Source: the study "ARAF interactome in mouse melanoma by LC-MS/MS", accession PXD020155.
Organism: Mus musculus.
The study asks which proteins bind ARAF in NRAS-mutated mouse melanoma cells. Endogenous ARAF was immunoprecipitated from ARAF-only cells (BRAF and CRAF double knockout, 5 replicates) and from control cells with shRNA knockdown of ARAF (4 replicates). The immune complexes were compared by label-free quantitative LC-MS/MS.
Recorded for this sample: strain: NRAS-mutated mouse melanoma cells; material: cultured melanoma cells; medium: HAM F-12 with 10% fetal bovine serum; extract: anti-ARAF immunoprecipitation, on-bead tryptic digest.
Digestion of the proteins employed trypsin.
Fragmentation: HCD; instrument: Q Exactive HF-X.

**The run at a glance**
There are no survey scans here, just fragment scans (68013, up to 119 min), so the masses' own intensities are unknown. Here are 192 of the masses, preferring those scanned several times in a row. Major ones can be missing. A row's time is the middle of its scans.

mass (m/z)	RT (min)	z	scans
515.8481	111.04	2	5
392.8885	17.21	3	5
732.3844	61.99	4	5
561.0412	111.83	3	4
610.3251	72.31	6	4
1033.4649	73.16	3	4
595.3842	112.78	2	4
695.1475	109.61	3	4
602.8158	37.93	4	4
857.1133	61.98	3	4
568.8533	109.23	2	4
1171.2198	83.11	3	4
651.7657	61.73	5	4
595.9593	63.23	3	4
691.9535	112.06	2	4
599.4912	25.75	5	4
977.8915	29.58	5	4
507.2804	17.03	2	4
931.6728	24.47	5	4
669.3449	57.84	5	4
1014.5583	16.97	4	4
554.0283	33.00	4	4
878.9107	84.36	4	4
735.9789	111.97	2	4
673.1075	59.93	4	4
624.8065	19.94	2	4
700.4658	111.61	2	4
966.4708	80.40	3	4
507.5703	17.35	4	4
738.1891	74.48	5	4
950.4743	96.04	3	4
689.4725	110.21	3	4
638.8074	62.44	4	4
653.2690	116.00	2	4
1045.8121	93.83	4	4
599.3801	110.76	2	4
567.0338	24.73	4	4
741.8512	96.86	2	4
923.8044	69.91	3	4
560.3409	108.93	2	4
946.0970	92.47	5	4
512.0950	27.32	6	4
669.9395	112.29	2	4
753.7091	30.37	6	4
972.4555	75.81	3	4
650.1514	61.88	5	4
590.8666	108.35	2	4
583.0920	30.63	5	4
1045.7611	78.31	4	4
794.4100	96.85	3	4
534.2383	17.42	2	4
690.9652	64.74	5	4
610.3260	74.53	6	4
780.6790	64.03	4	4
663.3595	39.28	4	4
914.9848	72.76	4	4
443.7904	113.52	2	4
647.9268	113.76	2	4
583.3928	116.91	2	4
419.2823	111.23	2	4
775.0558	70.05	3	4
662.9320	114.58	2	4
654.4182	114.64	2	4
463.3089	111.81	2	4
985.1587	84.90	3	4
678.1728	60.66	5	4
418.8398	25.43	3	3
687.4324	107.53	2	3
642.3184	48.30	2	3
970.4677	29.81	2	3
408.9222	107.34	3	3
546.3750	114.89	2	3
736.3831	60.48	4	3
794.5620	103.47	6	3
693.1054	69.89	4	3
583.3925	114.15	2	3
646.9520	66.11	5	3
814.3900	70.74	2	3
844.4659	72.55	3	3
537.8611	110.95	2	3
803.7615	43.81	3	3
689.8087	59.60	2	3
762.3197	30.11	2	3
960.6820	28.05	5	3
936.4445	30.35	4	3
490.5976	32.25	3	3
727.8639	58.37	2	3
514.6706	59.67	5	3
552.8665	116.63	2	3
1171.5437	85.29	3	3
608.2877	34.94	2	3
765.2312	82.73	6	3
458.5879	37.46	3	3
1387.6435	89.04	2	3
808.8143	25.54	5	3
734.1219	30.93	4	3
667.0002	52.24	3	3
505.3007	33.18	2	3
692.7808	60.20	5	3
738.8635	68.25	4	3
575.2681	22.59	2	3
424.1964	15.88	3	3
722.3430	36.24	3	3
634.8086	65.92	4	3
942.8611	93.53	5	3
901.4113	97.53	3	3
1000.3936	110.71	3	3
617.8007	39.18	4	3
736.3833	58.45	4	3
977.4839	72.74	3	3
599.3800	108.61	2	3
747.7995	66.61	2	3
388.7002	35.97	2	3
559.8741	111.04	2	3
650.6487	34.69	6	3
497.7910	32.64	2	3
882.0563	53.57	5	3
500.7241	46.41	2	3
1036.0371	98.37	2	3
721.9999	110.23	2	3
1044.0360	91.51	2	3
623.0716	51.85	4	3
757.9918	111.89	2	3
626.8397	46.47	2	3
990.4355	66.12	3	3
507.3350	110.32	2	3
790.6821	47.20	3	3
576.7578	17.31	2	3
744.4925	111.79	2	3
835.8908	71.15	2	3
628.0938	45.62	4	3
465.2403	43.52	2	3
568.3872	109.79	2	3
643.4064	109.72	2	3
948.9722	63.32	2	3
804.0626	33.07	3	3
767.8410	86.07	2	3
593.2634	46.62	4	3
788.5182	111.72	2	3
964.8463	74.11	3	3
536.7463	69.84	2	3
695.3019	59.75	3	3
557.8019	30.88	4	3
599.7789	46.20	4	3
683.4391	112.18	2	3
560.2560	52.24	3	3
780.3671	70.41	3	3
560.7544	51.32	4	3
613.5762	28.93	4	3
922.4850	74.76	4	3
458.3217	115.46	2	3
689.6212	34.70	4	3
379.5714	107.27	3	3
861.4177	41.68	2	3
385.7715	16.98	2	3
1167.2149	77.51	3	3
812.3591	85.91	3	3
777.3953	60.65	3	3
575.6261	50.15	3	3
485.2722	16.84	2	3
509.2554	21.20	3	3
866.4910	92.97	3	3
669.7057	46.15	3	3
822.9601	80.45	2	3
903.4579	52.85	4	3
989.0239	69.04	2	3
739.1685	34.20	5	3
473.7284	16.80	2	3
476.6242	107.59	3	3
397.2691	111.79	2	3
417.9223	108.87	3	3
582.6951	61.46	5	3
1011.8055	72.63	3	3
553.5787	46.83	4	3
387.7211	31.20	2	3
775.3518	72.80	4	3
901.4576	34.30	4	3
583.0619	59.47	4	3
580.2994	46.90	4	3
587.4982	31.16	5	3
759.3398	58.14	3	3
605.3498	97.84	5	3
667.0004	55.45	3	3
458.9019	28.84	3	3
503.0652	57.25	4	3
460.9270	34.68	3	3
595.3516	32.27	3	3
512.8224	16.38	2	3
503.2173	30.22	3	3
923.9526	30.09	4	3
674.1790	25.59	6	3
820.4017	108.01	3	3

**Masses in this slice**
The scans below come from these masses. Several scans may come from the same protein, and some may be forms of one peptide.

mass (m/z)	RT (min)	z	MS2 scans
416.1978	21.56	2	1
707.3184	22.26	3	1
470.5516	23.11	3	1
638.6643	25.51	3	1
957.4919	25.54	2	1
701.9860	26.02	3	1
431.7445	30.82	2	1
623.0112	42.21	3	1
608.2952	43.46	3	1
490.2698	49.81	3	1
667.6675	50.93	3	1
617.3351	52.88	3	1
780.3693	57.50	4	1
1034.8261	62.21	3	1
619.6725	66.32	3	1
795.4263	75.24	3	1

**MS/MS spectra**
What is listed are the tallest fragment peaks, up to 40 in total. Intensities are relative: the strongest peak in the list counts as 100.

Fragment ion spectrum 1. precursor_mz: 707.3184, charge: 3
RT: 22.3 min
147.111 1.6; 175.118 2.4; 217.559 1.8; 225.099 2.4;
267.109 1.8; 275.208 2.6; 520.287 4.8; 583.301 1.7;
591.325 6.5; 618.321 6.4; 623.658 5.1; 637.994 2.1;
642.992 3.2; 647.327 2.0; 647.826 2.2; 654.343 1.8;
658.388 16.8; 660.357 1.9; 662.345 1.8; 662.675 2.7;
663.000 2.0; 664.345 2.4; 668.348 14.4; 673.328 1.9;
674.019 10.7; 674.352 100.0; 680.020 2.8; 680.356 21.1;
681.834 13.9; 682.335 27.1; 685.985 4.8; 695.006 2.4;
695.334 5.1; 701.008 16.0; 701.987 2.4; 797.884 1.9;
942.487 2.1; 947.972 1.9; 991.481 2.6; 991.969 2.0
Top hit: HEDANKAVEEMNGKEM[Oxidation]SGK
ID confidence: toss-up
Alternatives: HEDANKAVEEM[Oxidation]NGKEMSGK (long shot)
Source protein: Polyadenylate-binding protein (Pabpc4, A3KFU5), if the peptide is right
Marked peaks under the best match:
y1	147.111
b2	267.109
prec-CH4SO+++	685.985
y6	695.334

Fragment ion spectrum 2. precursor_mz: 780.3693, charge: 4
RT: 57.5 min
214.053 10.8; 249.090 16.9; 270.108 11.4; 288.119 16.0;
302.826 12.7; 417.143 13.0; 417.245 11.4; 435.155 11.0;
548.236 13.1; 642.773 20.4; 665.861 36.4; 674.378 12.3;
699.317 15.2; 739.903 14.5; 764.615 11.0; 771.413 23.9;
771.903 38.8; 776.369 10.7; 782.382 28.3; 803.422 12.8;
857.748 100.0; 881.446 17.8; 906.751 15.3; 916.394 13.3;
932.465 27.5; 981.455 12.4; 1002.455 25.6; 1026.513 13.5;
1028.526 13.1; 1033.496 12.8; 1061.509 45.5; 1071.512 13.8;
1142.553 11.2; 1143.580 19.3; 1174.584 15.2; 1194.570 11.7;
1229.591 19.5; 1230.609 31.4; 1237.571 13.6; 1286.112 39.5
Top hit: IGETM[Oxidation]PSAYSSRYEQDLIEEEEKAQAK
ID confidence: very likely
Source protein: MCG1035416 (mCG_1035416, A0ABJ3HKR0)
Marked peaks:
int TM[Oxidation]	249.090
int GET-H2O	270.108
int GET	288.119
y4	417.245
int GETM[Oxidation]	435.155
b5	548.236
y6	674.378
y7	803.422
y22+++	857.748
y23+++	906.751
b16++	916.394
y8	932.465
y26+++	1002.455
y17++	1033.496
y9	1061.509
y10	1174.584
y21++	1237.571
y22++	1286.112

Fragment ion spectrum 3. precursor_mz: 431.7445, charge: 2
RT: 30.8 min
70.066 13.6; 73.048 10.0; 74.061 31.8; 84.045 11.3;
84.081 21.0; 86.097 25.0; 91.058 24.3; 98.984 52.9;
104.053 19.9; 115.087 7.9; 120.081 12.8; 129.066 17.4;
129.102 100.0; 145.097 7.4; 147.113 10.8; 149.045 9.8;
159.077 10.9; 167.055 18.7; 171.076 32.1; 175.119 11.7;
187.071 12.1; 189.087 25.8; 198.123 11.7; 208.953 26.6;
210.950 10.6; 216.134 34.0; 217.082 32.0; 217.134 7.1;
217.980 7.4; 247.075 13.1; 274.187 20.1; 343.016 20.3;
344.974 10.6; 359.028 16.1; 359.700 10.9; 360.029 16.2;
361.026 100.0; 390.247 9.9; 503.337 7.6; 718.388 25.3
Top hit: MDLLSRK
ID confidence: very likely
Source protein: MCG1035416 (mCG_1035416, A0ABJ3HKR0)
Marked peaks:
immonium K-NH3	84.081
immonium L/I	86.097
immonium M	104.053
y1-H2O	129.102
y1	147.113
b2	247.075
y3	390.247
y4	503.337

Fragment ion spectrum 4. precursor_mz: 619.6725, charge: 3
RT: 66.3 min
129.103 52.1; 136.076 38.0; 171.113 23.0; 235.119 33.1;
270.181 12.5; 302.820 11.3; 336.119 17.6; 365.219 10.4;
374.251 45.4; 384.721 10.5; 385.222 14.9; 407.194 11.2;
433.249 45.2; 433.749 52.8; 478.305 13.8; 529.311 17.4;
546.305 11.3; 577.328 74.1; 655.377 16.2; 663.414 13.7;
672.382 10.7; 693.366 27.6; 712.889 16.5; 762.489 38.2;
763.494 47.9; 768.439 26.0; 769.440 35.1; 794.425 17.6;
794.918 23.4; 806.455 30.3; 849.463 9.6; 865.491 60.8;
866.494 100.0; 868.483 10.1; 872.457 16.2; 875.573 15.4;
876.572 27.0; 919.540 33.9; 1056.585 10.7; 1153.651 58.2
Top hit: LGVYDGVPHLIFGDARK
ID confidence: near certain
Source protein: MCG1035416 (mCG_1035416, A0ABJ3HKR0)
Marked peaks:
y1-H2O	129.103
immonium Y	136.076
b2	171.113
int PH	235.119
b3	270.181
int YDG	336.119
y3	374.251
b4	433.249
y5	546.305
y10++	577.328
y12++	655.377
y6	693.366
y13++	712.889
y14++	794.425
y7	806.455
y16++	872.457
y8	919.540
y9	1056.585
y10	1153.651

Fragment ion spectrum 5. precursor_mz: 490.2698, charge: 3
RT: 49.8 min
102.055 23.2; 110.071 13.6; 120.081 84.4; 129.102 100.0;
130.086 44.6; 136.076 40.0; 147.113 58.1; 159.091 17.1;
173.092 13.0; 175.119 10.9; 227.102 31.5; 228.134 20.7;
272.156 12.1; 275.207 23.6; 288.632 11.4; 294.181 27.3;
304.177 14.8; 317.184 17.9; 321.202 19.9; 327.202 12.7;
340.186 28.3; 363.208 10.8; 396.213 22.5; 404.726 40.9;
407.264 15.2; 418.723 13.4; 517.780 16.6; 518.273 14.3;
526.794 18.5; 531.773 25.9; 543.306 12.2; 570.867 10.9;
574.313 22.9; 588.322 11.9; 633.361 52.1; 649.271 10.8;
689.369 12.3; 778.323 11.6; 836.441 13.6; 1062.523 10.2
Top hit: RFKEQFPEIFK
ID confidence: near certain
Source protein: MCG1035416 (mCG_1035416, A0ABJ3HKR0)
Marked peaks:
immonium E	102.055
immonium F	120.081
y1-H2O	129.102
y1-NH3	130.086
y1	147.113
int PE	227.102
b4-H2O++	272.156
y2	294.181
b2	304.177
y5++	317.184
int PEI	340.186
y3	407.264
b6++	418.723
b8++	531.773
b4-H2O	543.306
y9-H2O++	574.313
y5	633.361
b5	689.369
b6	836.441

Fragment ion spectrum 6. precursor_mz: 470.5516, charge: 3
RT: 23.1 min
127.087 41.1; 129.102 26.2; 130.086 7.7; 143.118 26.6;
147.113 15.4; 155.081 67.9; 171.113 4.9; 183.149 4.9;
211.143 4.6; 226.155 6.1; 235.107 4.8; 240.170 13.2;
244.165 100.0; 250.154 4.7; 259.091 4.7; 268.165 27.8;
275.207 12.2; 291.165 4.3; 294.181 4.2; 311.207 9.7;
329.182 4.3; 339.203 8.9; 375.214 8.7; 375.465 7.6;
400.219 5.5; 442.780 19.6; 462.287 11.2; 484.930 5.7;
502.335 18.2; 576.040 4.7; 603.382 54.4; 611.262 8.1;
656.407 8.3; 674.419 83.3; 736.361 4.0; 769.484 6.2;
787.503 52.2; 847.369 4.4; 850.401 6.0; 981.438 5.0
Top hit: AVEEMNGKEMSGK
ID confidence: very likely
Source protein: Polyadenylate-binding protein (Pabpc4, A3KFU5)
Marked peaks:
y1-H2O	129.102
y1-NH3	130.086
a2	143.118
y1	147.113
b2	171.113
y3	291.165
y11-H2O++	611.262
y7	736.361
y8	850.401
y9	981.438
Likely co-fragmented peptide: GPLATGGIKK (2+), giving b2 155.081, b3 268.165, y2 275.207, b4 339.203, y5 502.335, y6 603.382, y7 674.419, y8 787.503

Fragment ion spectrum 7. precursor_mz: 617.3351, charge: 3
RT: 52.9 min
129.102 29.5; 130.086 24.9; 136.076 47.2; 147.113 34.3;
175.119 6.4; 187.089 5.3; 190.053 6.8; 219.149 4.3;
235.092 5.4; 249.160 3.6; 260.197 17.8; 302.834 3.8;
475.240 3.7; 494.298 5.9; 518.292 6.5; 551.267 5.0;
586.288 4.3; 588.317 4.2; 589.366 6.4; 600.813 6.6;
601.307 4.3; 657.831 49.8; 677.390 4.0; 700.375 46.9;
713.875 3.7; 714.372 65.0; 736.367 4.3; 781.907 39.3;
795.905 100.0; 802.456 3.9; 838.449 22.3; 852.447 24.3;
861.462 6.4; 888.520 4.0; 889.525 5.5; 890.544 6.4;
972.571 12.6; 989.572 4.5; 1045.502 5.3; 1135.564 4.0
Top hit: [Gln->pyro-Glu]-QERISRYQGVNLYIK
ID confidence: very likely
Source protein: Polyadenylate-binding protein (Pabpc4, A3KFU5)
Marked peaks:
y1-H2O	129.102
y1-NH3	130.086
immonium Y	136.076
y1	147.113
y2	260.197
b10++	600.813
b11++	657.831
b12++	714.372
b6-NH3	736.367
b13++	795.905
b14++	852.447
y14-NH3++	861.462

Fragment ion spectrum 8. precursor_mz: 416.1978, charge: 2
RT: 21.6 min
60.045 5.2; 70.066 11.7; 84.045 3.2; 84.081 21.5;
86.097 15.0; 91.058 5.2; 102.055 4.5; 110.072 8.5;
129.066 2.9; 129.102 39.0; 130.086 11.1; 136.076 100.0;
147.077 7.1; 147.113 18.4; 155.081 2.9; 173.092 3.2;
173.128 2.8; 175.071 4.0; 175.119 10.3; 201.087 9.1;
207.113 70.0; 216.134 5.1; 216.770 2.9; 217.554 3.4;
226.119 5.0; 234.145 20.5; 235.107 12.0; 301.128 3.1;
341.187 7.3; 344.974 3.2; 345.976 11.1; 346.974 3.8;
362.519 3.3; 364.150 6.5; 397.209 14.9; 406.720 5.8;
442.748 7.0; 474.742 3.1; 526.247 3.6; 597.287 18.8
Top hit: AYAEYSK
ID confidence: near certain
Source protein: MCG1035416 (mCG_1035416, A0ABJ3HKR0)
Marked peaks:
immonium S	60.045
immonium E-H2O	84.045
immonium K-NH3	84.081
immonium E	102.055
y1-H2O	129.102
y1-NH3	130.086
immonium Y	136.076
y1	147.113
int AE-CO	173.092
int AE	201.087
a2	207.113
y2-H2O	216.134
y2	234.145
b2	235.107
int YAE	364.150
y3	397.209
y4	526.247
y5	597.287

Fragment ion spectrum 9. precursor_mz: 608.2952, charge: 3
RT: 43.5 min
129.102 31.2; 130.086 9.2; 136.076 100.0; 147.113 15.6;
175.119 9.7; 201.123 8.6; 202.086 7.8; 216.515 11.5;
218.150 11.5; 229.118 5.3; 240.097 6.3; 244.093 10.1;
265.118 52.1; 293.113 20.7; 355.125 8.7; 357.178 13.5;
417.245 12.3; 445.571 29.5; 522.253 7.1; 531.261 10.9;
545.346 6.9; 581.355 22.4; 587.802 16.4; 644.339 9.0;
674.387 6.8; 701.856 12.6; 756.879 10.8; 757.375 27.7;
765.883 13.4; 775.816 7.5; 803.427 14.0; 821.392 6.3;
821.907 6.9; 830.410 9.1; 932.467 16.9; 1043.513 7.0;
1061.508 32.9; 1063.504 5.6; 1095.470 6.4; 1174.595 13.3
Relative to scan 2, this peptide measures about 1295.58 Da lighter. Recurring here: that scan's y4, y6, y7, y8, y9 and y10.
Top hit: YEQDLIEEEEKAQAK
ID confidence: near certain
Source protein: MCG1035416 (mCG_1035416, A0ABJ3HKR0)
Marked peaks:
y1-H2O	129.102
y1-NH3	130.086
immonium Y	136.076
y1	147.113
y2-NH3	201.123
y2	218.150
int DL	229.118
int QD	244.093
a2	265.118
b2	293.113
int QDL	357.178
y4	417.245
y9-H2O++	522.253
y9++	531.261
y5	545.346
y10++	587.802
y11++	644.339
y6	674.387
y12++	701.856
y13-H2O++	756.879
y13-NH3++	757.375
y13++	765.883
y7	803.427
y14-H2O++	821.392
y14++	830.410
y8	932.467
y9-H2O	1043.513
y9	1061.508
y10	1174.595

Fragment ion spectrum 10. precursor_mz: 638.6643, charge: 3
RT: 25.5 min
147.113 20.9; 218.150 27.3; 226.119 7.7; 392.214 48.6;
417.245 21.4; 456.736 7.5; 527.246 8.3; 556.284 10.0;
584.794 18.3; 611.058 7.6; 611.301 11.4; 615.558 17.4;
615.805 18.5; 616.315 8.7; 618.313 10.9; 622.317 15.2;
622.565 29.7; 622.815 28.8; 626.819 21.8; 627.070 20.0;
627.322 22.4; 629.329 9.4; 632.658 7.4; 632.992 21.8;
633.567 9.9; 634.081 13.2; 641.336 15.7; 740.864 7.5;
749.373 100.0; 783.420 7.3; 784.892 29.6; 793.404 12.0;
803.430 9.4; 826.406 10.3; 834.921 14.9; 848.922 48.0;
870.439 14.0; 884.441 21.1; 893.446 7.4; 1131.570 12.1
Top hit: RRQVQDEAQGLTDAQAK
ID confidence: near certain
Source protein: MCG1035416 (mCG_1035416, A0ABJ3HKR0)
Marked peaks:
y1	147.113
y2	218.150
b6++	392.214
y4	417.245
b7++	456.736
b9++	556.284
b10++	584.794
prec-H2O+++	632.658
prec-NH3+++	632.992
b11++	641.336
b13-NH3++	740.864
b13++	749.373
b6	783.420
b14++	784.892
y8	803.430
b15++	848.922
y16-H2O++	870.439
b16++	884.441
y11	1131.570

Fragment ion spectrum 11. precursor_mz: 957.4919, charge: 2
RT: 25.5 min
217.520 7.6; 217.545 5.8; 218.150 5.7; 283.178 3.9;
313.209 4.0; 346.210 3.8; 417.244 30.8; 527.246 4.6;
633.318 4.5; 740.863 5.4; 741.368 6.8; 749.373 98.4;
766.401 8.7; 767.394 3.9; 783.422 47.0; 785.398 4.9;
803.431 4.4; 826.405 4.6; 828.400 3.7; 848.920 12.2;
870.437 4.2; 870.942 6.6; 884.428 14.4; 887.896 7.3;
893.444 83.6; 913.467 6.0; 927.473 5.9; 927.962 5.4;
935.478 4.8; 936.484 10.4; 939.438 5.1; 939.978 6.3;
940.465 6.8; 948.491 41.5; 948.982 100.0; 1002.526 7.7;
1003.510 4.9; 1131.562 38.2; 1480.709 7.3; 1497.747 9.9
The same neutral mass as scan 10, at another charge and at about the same time. Recurring here: that scan's b6, b13++, b15++, b16++, y2, y4, y8 and y11.
Top hit: RRQVQDEAQGLTDAQAK
ID confidence: near certain
Source protein: MCG1035416 (mCG_1035416, A0ABJ3HKR0)
Marked peaks:
y2	218.150
b2	313.209
y3	346.210
y4	417.244
y6	633.318
b13-NH3++	740.863
b13-NH3++ isotope	741.368
b13++	749.373
b6-NH3	766.401
b6	783.422
y8	803.431
b15++	848.920
y16-H2O++	870.437
y16-NH3++	870.942
b16++	884.428
y9-H2O	913.467
prec-H2O++	948.491
prec-NH3++	948.982
y10	1002.526
y11	1131.562
b13-NH3	1480.709
b13	1497.747

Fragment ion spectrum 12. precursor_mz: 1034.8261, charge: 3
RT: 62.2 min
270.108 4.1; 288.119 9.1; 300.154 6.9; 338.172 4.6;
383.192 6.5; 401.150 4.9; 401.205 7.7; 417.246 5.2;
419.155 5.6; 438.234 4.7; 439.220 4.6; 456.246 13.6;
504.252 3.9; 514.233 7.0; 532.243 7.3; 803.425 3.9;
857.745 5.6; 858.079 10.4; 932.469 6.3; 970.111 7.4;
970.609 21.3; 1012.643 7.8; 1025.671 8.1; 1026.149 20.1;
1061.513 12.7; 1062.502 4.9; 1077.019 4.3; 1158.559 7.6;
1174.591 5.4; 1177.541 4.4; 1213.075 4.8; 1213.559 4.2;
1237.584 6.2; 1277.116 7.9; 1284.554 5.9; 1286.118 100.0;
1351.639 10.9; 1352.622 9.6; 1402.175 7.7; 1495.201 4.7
Against scan 2, this peptide measures about 15.99 Da lighter. Shared peaks include scan 2's y4, y7, y8, y9, y10, y21++ and y22++. Shifted by that mass: that scan's b5 to 532.243.
Top hit: IGETMPSAYSSRYEQDLIEEEEKAQAK
ID confidence: very likely
Source protein: MCG1035416 (mCG_1035416, A0ABJ3HKR0)
Marked peaks:
int GET-H2O	270.108
int GET	288.119
b3	300.154
b4-H2O	383.192
b4	401.205
y4	417.246
a5	504.252
b5-H2O	514.233
b5	532.243
y7	803.425
y8	932.469
y9	1061.513
y18++	1077.019
y19++	1158.559
y10	1174.591
y21++	1237.584
y22-H2O++	1277.116
y22++	1286.118
y23++	1351.639
y24++	1402.175
y26++	1495.201

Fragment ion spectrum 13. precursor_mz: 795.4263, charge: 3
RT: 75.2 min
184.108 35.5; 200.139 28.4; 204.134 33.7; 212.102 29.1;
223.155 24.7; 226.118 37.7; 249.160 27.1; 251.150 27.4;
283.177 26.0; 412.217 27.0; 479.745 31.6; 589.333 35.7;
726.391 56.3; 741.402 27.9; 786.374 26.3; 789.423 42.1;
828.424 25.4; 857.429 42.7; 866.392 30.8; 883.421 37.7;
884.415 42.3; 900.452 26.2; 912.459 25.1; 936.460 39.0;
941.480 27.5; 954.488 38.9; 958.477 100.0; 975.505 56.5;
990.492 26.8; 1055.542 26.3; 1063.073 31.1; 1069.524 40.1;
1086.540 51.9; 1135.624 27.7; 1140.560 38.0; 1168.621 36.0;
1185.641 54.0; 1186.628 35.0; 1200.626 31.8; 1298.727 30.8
Top hit: QMLGERLFPLIQTMHSNLAGK
ID confidence: near certain
Source protein: Polyadenylate-binding protein (Pabpc4, A3KFU5)
Marked peaks:
y2	204.134
y9++	479.745
y6	589.333
y7	726.391
prec-H2O+++	789.423
b7	828.424
y8	857.429
y9	958.477
b8	975.505
b17-NH3++	990.492
b18++	1055.542
y19++	1063.073
y10-NH3	1069.524
y10	1086.540
b10-NH3	1168.621
b10	1185.641
b11	1298.727

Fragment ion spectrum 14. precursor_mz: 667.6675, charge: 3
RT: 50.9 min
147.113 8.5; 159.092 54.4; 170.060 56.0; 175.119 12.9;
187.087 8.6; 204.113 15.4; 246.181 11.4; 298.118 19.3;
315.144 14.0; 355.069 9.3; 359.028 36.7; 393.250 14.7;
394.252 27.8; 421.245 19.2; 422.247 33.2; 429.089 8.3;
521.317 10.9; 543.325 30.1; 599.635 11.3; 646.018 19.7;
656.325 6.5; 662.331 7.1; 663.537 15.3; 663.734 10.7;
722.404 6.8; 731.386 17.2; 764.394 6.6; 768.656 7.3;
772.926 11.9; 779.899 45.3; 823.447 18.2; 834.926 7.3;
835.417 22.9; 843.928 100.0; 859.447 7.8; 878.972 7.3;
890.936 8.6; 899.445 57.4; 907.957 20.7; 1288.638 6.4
Top hit: WQQGGRPQGFQGMPSALR
ID confidence: very likely
Source protein: Polyadenylate-binding protein (Pabpc4, A3KFU5)
Marked peaks:
immonium W	159.092
y1	175.119
b2-NH3	298.118
b2	315.144
y5	543.325
y7	731.386
y15++	779.899
y16-H2O++	834.926
y16-NH3++	835.417
y16++	843.928
y8	859.447
y17-NH3++	899.445
y17++	907.957
y12	1288.638

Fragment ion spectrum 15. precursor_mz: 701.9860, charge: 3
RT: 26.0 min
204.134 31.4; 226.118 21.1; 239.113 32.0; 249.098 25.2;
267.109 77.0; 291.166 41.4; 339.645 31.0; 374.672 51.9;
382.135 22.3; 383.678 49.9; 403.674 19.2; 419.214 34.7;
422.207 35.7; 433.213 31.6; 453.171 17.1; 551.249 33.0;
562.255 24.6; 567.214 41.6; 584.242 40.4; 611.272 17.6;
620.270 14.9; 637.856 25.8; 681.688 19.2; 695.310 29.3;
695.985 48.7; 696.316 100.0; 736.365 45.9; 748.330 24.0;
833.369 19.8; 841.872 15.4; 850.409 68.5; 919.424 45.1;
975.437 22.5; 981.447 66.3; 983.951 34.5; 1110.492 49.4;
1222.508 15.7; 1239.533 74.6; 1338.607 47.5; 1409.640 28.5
Against scan 6, the neutral mass is about 694.30 Da heavier. Shared peaks include that scan's y3, y7, y8 and y9.
Top hit: HEDANKAVEEMNGKEMSGK
ID confidence: near certain
Source protein: Polyadenylate-binding protein (Pabpc4, A3KFU5)
Marked peaks:
y2	204.134
a2	239.113
b2-H2O	249.098
b2	267.109
y3	291.166
b6-NH3++	339.645
b7-H2O++	374.672
b3	382.135
b7++	383.678
y4	422.207
b8++	433.213
b4	453.171
y5	551.249
b10++	562.255
b5	567.214
y11++	620.270
b6	695.310
prec-H2O+++	695.985
prec-NH3+++	696.316
y7	736.365
b7-H2O	748.330
b15++	841.872
y8	850.409
y17++	919.424
y18-NH3++	975.437
y9	981.447
y18++	983.951
y10	1110.492
y11-NH3	1222.508
y11	1239.533
y12	1338.607
y13	1409.640

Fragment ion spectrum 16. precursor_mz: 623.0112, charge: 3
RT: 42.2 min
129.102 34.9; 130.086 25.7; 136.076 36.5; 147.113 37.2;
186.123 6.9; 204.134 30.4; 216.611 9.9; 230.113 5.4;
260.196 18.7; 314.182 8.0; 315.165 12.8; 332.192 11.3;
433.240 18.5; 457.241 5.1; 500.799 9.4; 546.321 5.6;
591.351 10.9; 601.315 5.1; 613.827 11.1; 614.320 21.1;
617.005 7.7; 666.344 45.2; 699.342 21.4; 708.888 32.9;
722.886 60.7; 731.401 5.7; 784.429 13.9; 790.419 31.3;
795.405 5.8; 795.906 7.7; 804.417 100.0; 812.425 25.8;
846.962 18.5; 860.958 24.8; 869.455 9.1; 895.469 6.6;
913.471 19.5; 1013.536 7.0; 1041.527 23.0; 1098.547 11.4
Compared with scan 7, this peptide measures about 17.03 Da heavier. Shared peaks include scan 7's y1 and y2. Moved by the same mass, divided by the ion's charge: that scan's b11++ to 666.344, b12++ to 722.886, b13++ to 804.417, b14++ to 860.958.
Top hit: QERISRYQGVNLYIK
ID confidence: very likely
Source protein: Polyadenylate-binding protein (Pabpc4, A3KFU5)
Marked peaks:
y1-H2O	129.102
y1-NH3	130.086
immonium Y	136.076
y1	147.113
a2	230.113
y2	260.196
b5	614.320
prec-H2O+++	617.005
b11++	666.344
b12++	722.886
b13-H2O++	795.405
b13-NH3++	795.906
b13++	804.417
b14++	860.958

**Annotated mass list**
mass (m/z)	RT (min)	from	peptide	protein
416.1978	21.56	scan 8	AYAEYSK	MCG1035416 (A0ABJ3HKR0)
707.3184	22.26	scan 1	HEDANKAVEEMNGKEM[Oxidation]SGK (only a guess)	Pabpc4, if the peptide is right
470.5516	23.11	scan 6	AVEEMNGKEMSGK	Pabpc4
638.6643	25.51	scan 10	RRQVQDEAQGLTDAQAK	MCG1035416 (A0ABJ3HKR0)
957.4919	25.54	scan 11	RRQVQDEAQGLTDAQAK	MCG1035416 (A0ABJ3HKR0)
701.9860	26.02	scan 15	HEDANKAVEEMNGKEMSGK	Pabpc4
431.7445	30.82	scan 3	MDLLSRK	MCG1035416 (A0ABJ3HKR0)
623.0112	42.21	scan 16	QERISRYQGVNLYIK	Pabpc4
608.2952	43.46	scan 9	YEQDLIEEEEKAQAK	MCG1035416 (A0ABJ3HKR0)
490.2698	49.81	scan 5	RFKEQFPEIFK	MCG1035416 (A0ABJ3HKR0)
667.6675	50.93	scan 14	WQQGGRPQGFQGMPSALR	Pabpc4
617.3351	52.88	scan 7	[Gln->pyro-Glu]-QERISRYQGVNLYIK	Pabpc4
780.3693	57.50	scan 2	IGETM[Oxidation]PSAYSSRYEQDLIEEEEKAQAK	MCG1035416 (A0ABJ3HKR0)
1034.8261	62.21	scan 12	IGETMPSAYSSRYEQDLIEEEEKAQAK	MCG1035416 (A0ABJ3HKR0)
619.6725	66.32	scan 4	LGVYDGVPHLIFGDARK	MCG1035416 (A0ABJ3HKR0)
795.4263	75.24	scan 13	QMLGERLFPLIQTMHSNLAGK	Pabpc4

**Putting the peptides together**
- Scans 2, 3, 4, 5, 8, 9, 10, 11 and 12: 7 peptides of MCG1035416 (mCG_1035416, A0ABJ3HKR0). These scans cover residues 15-31, 103-109, 139-149, 225-241, 274-280 and 290-316 of its 340 residues.
- Scans 6, 7, 13, 14, 15 and 16: 5 peptides of Polyadenylate-binding protein (Pabpc4, A3KFU5). These scans cover residues 241-259, 285-299, 437-454 and 556-576 of its 631 residues. Scan 1 may belong here too.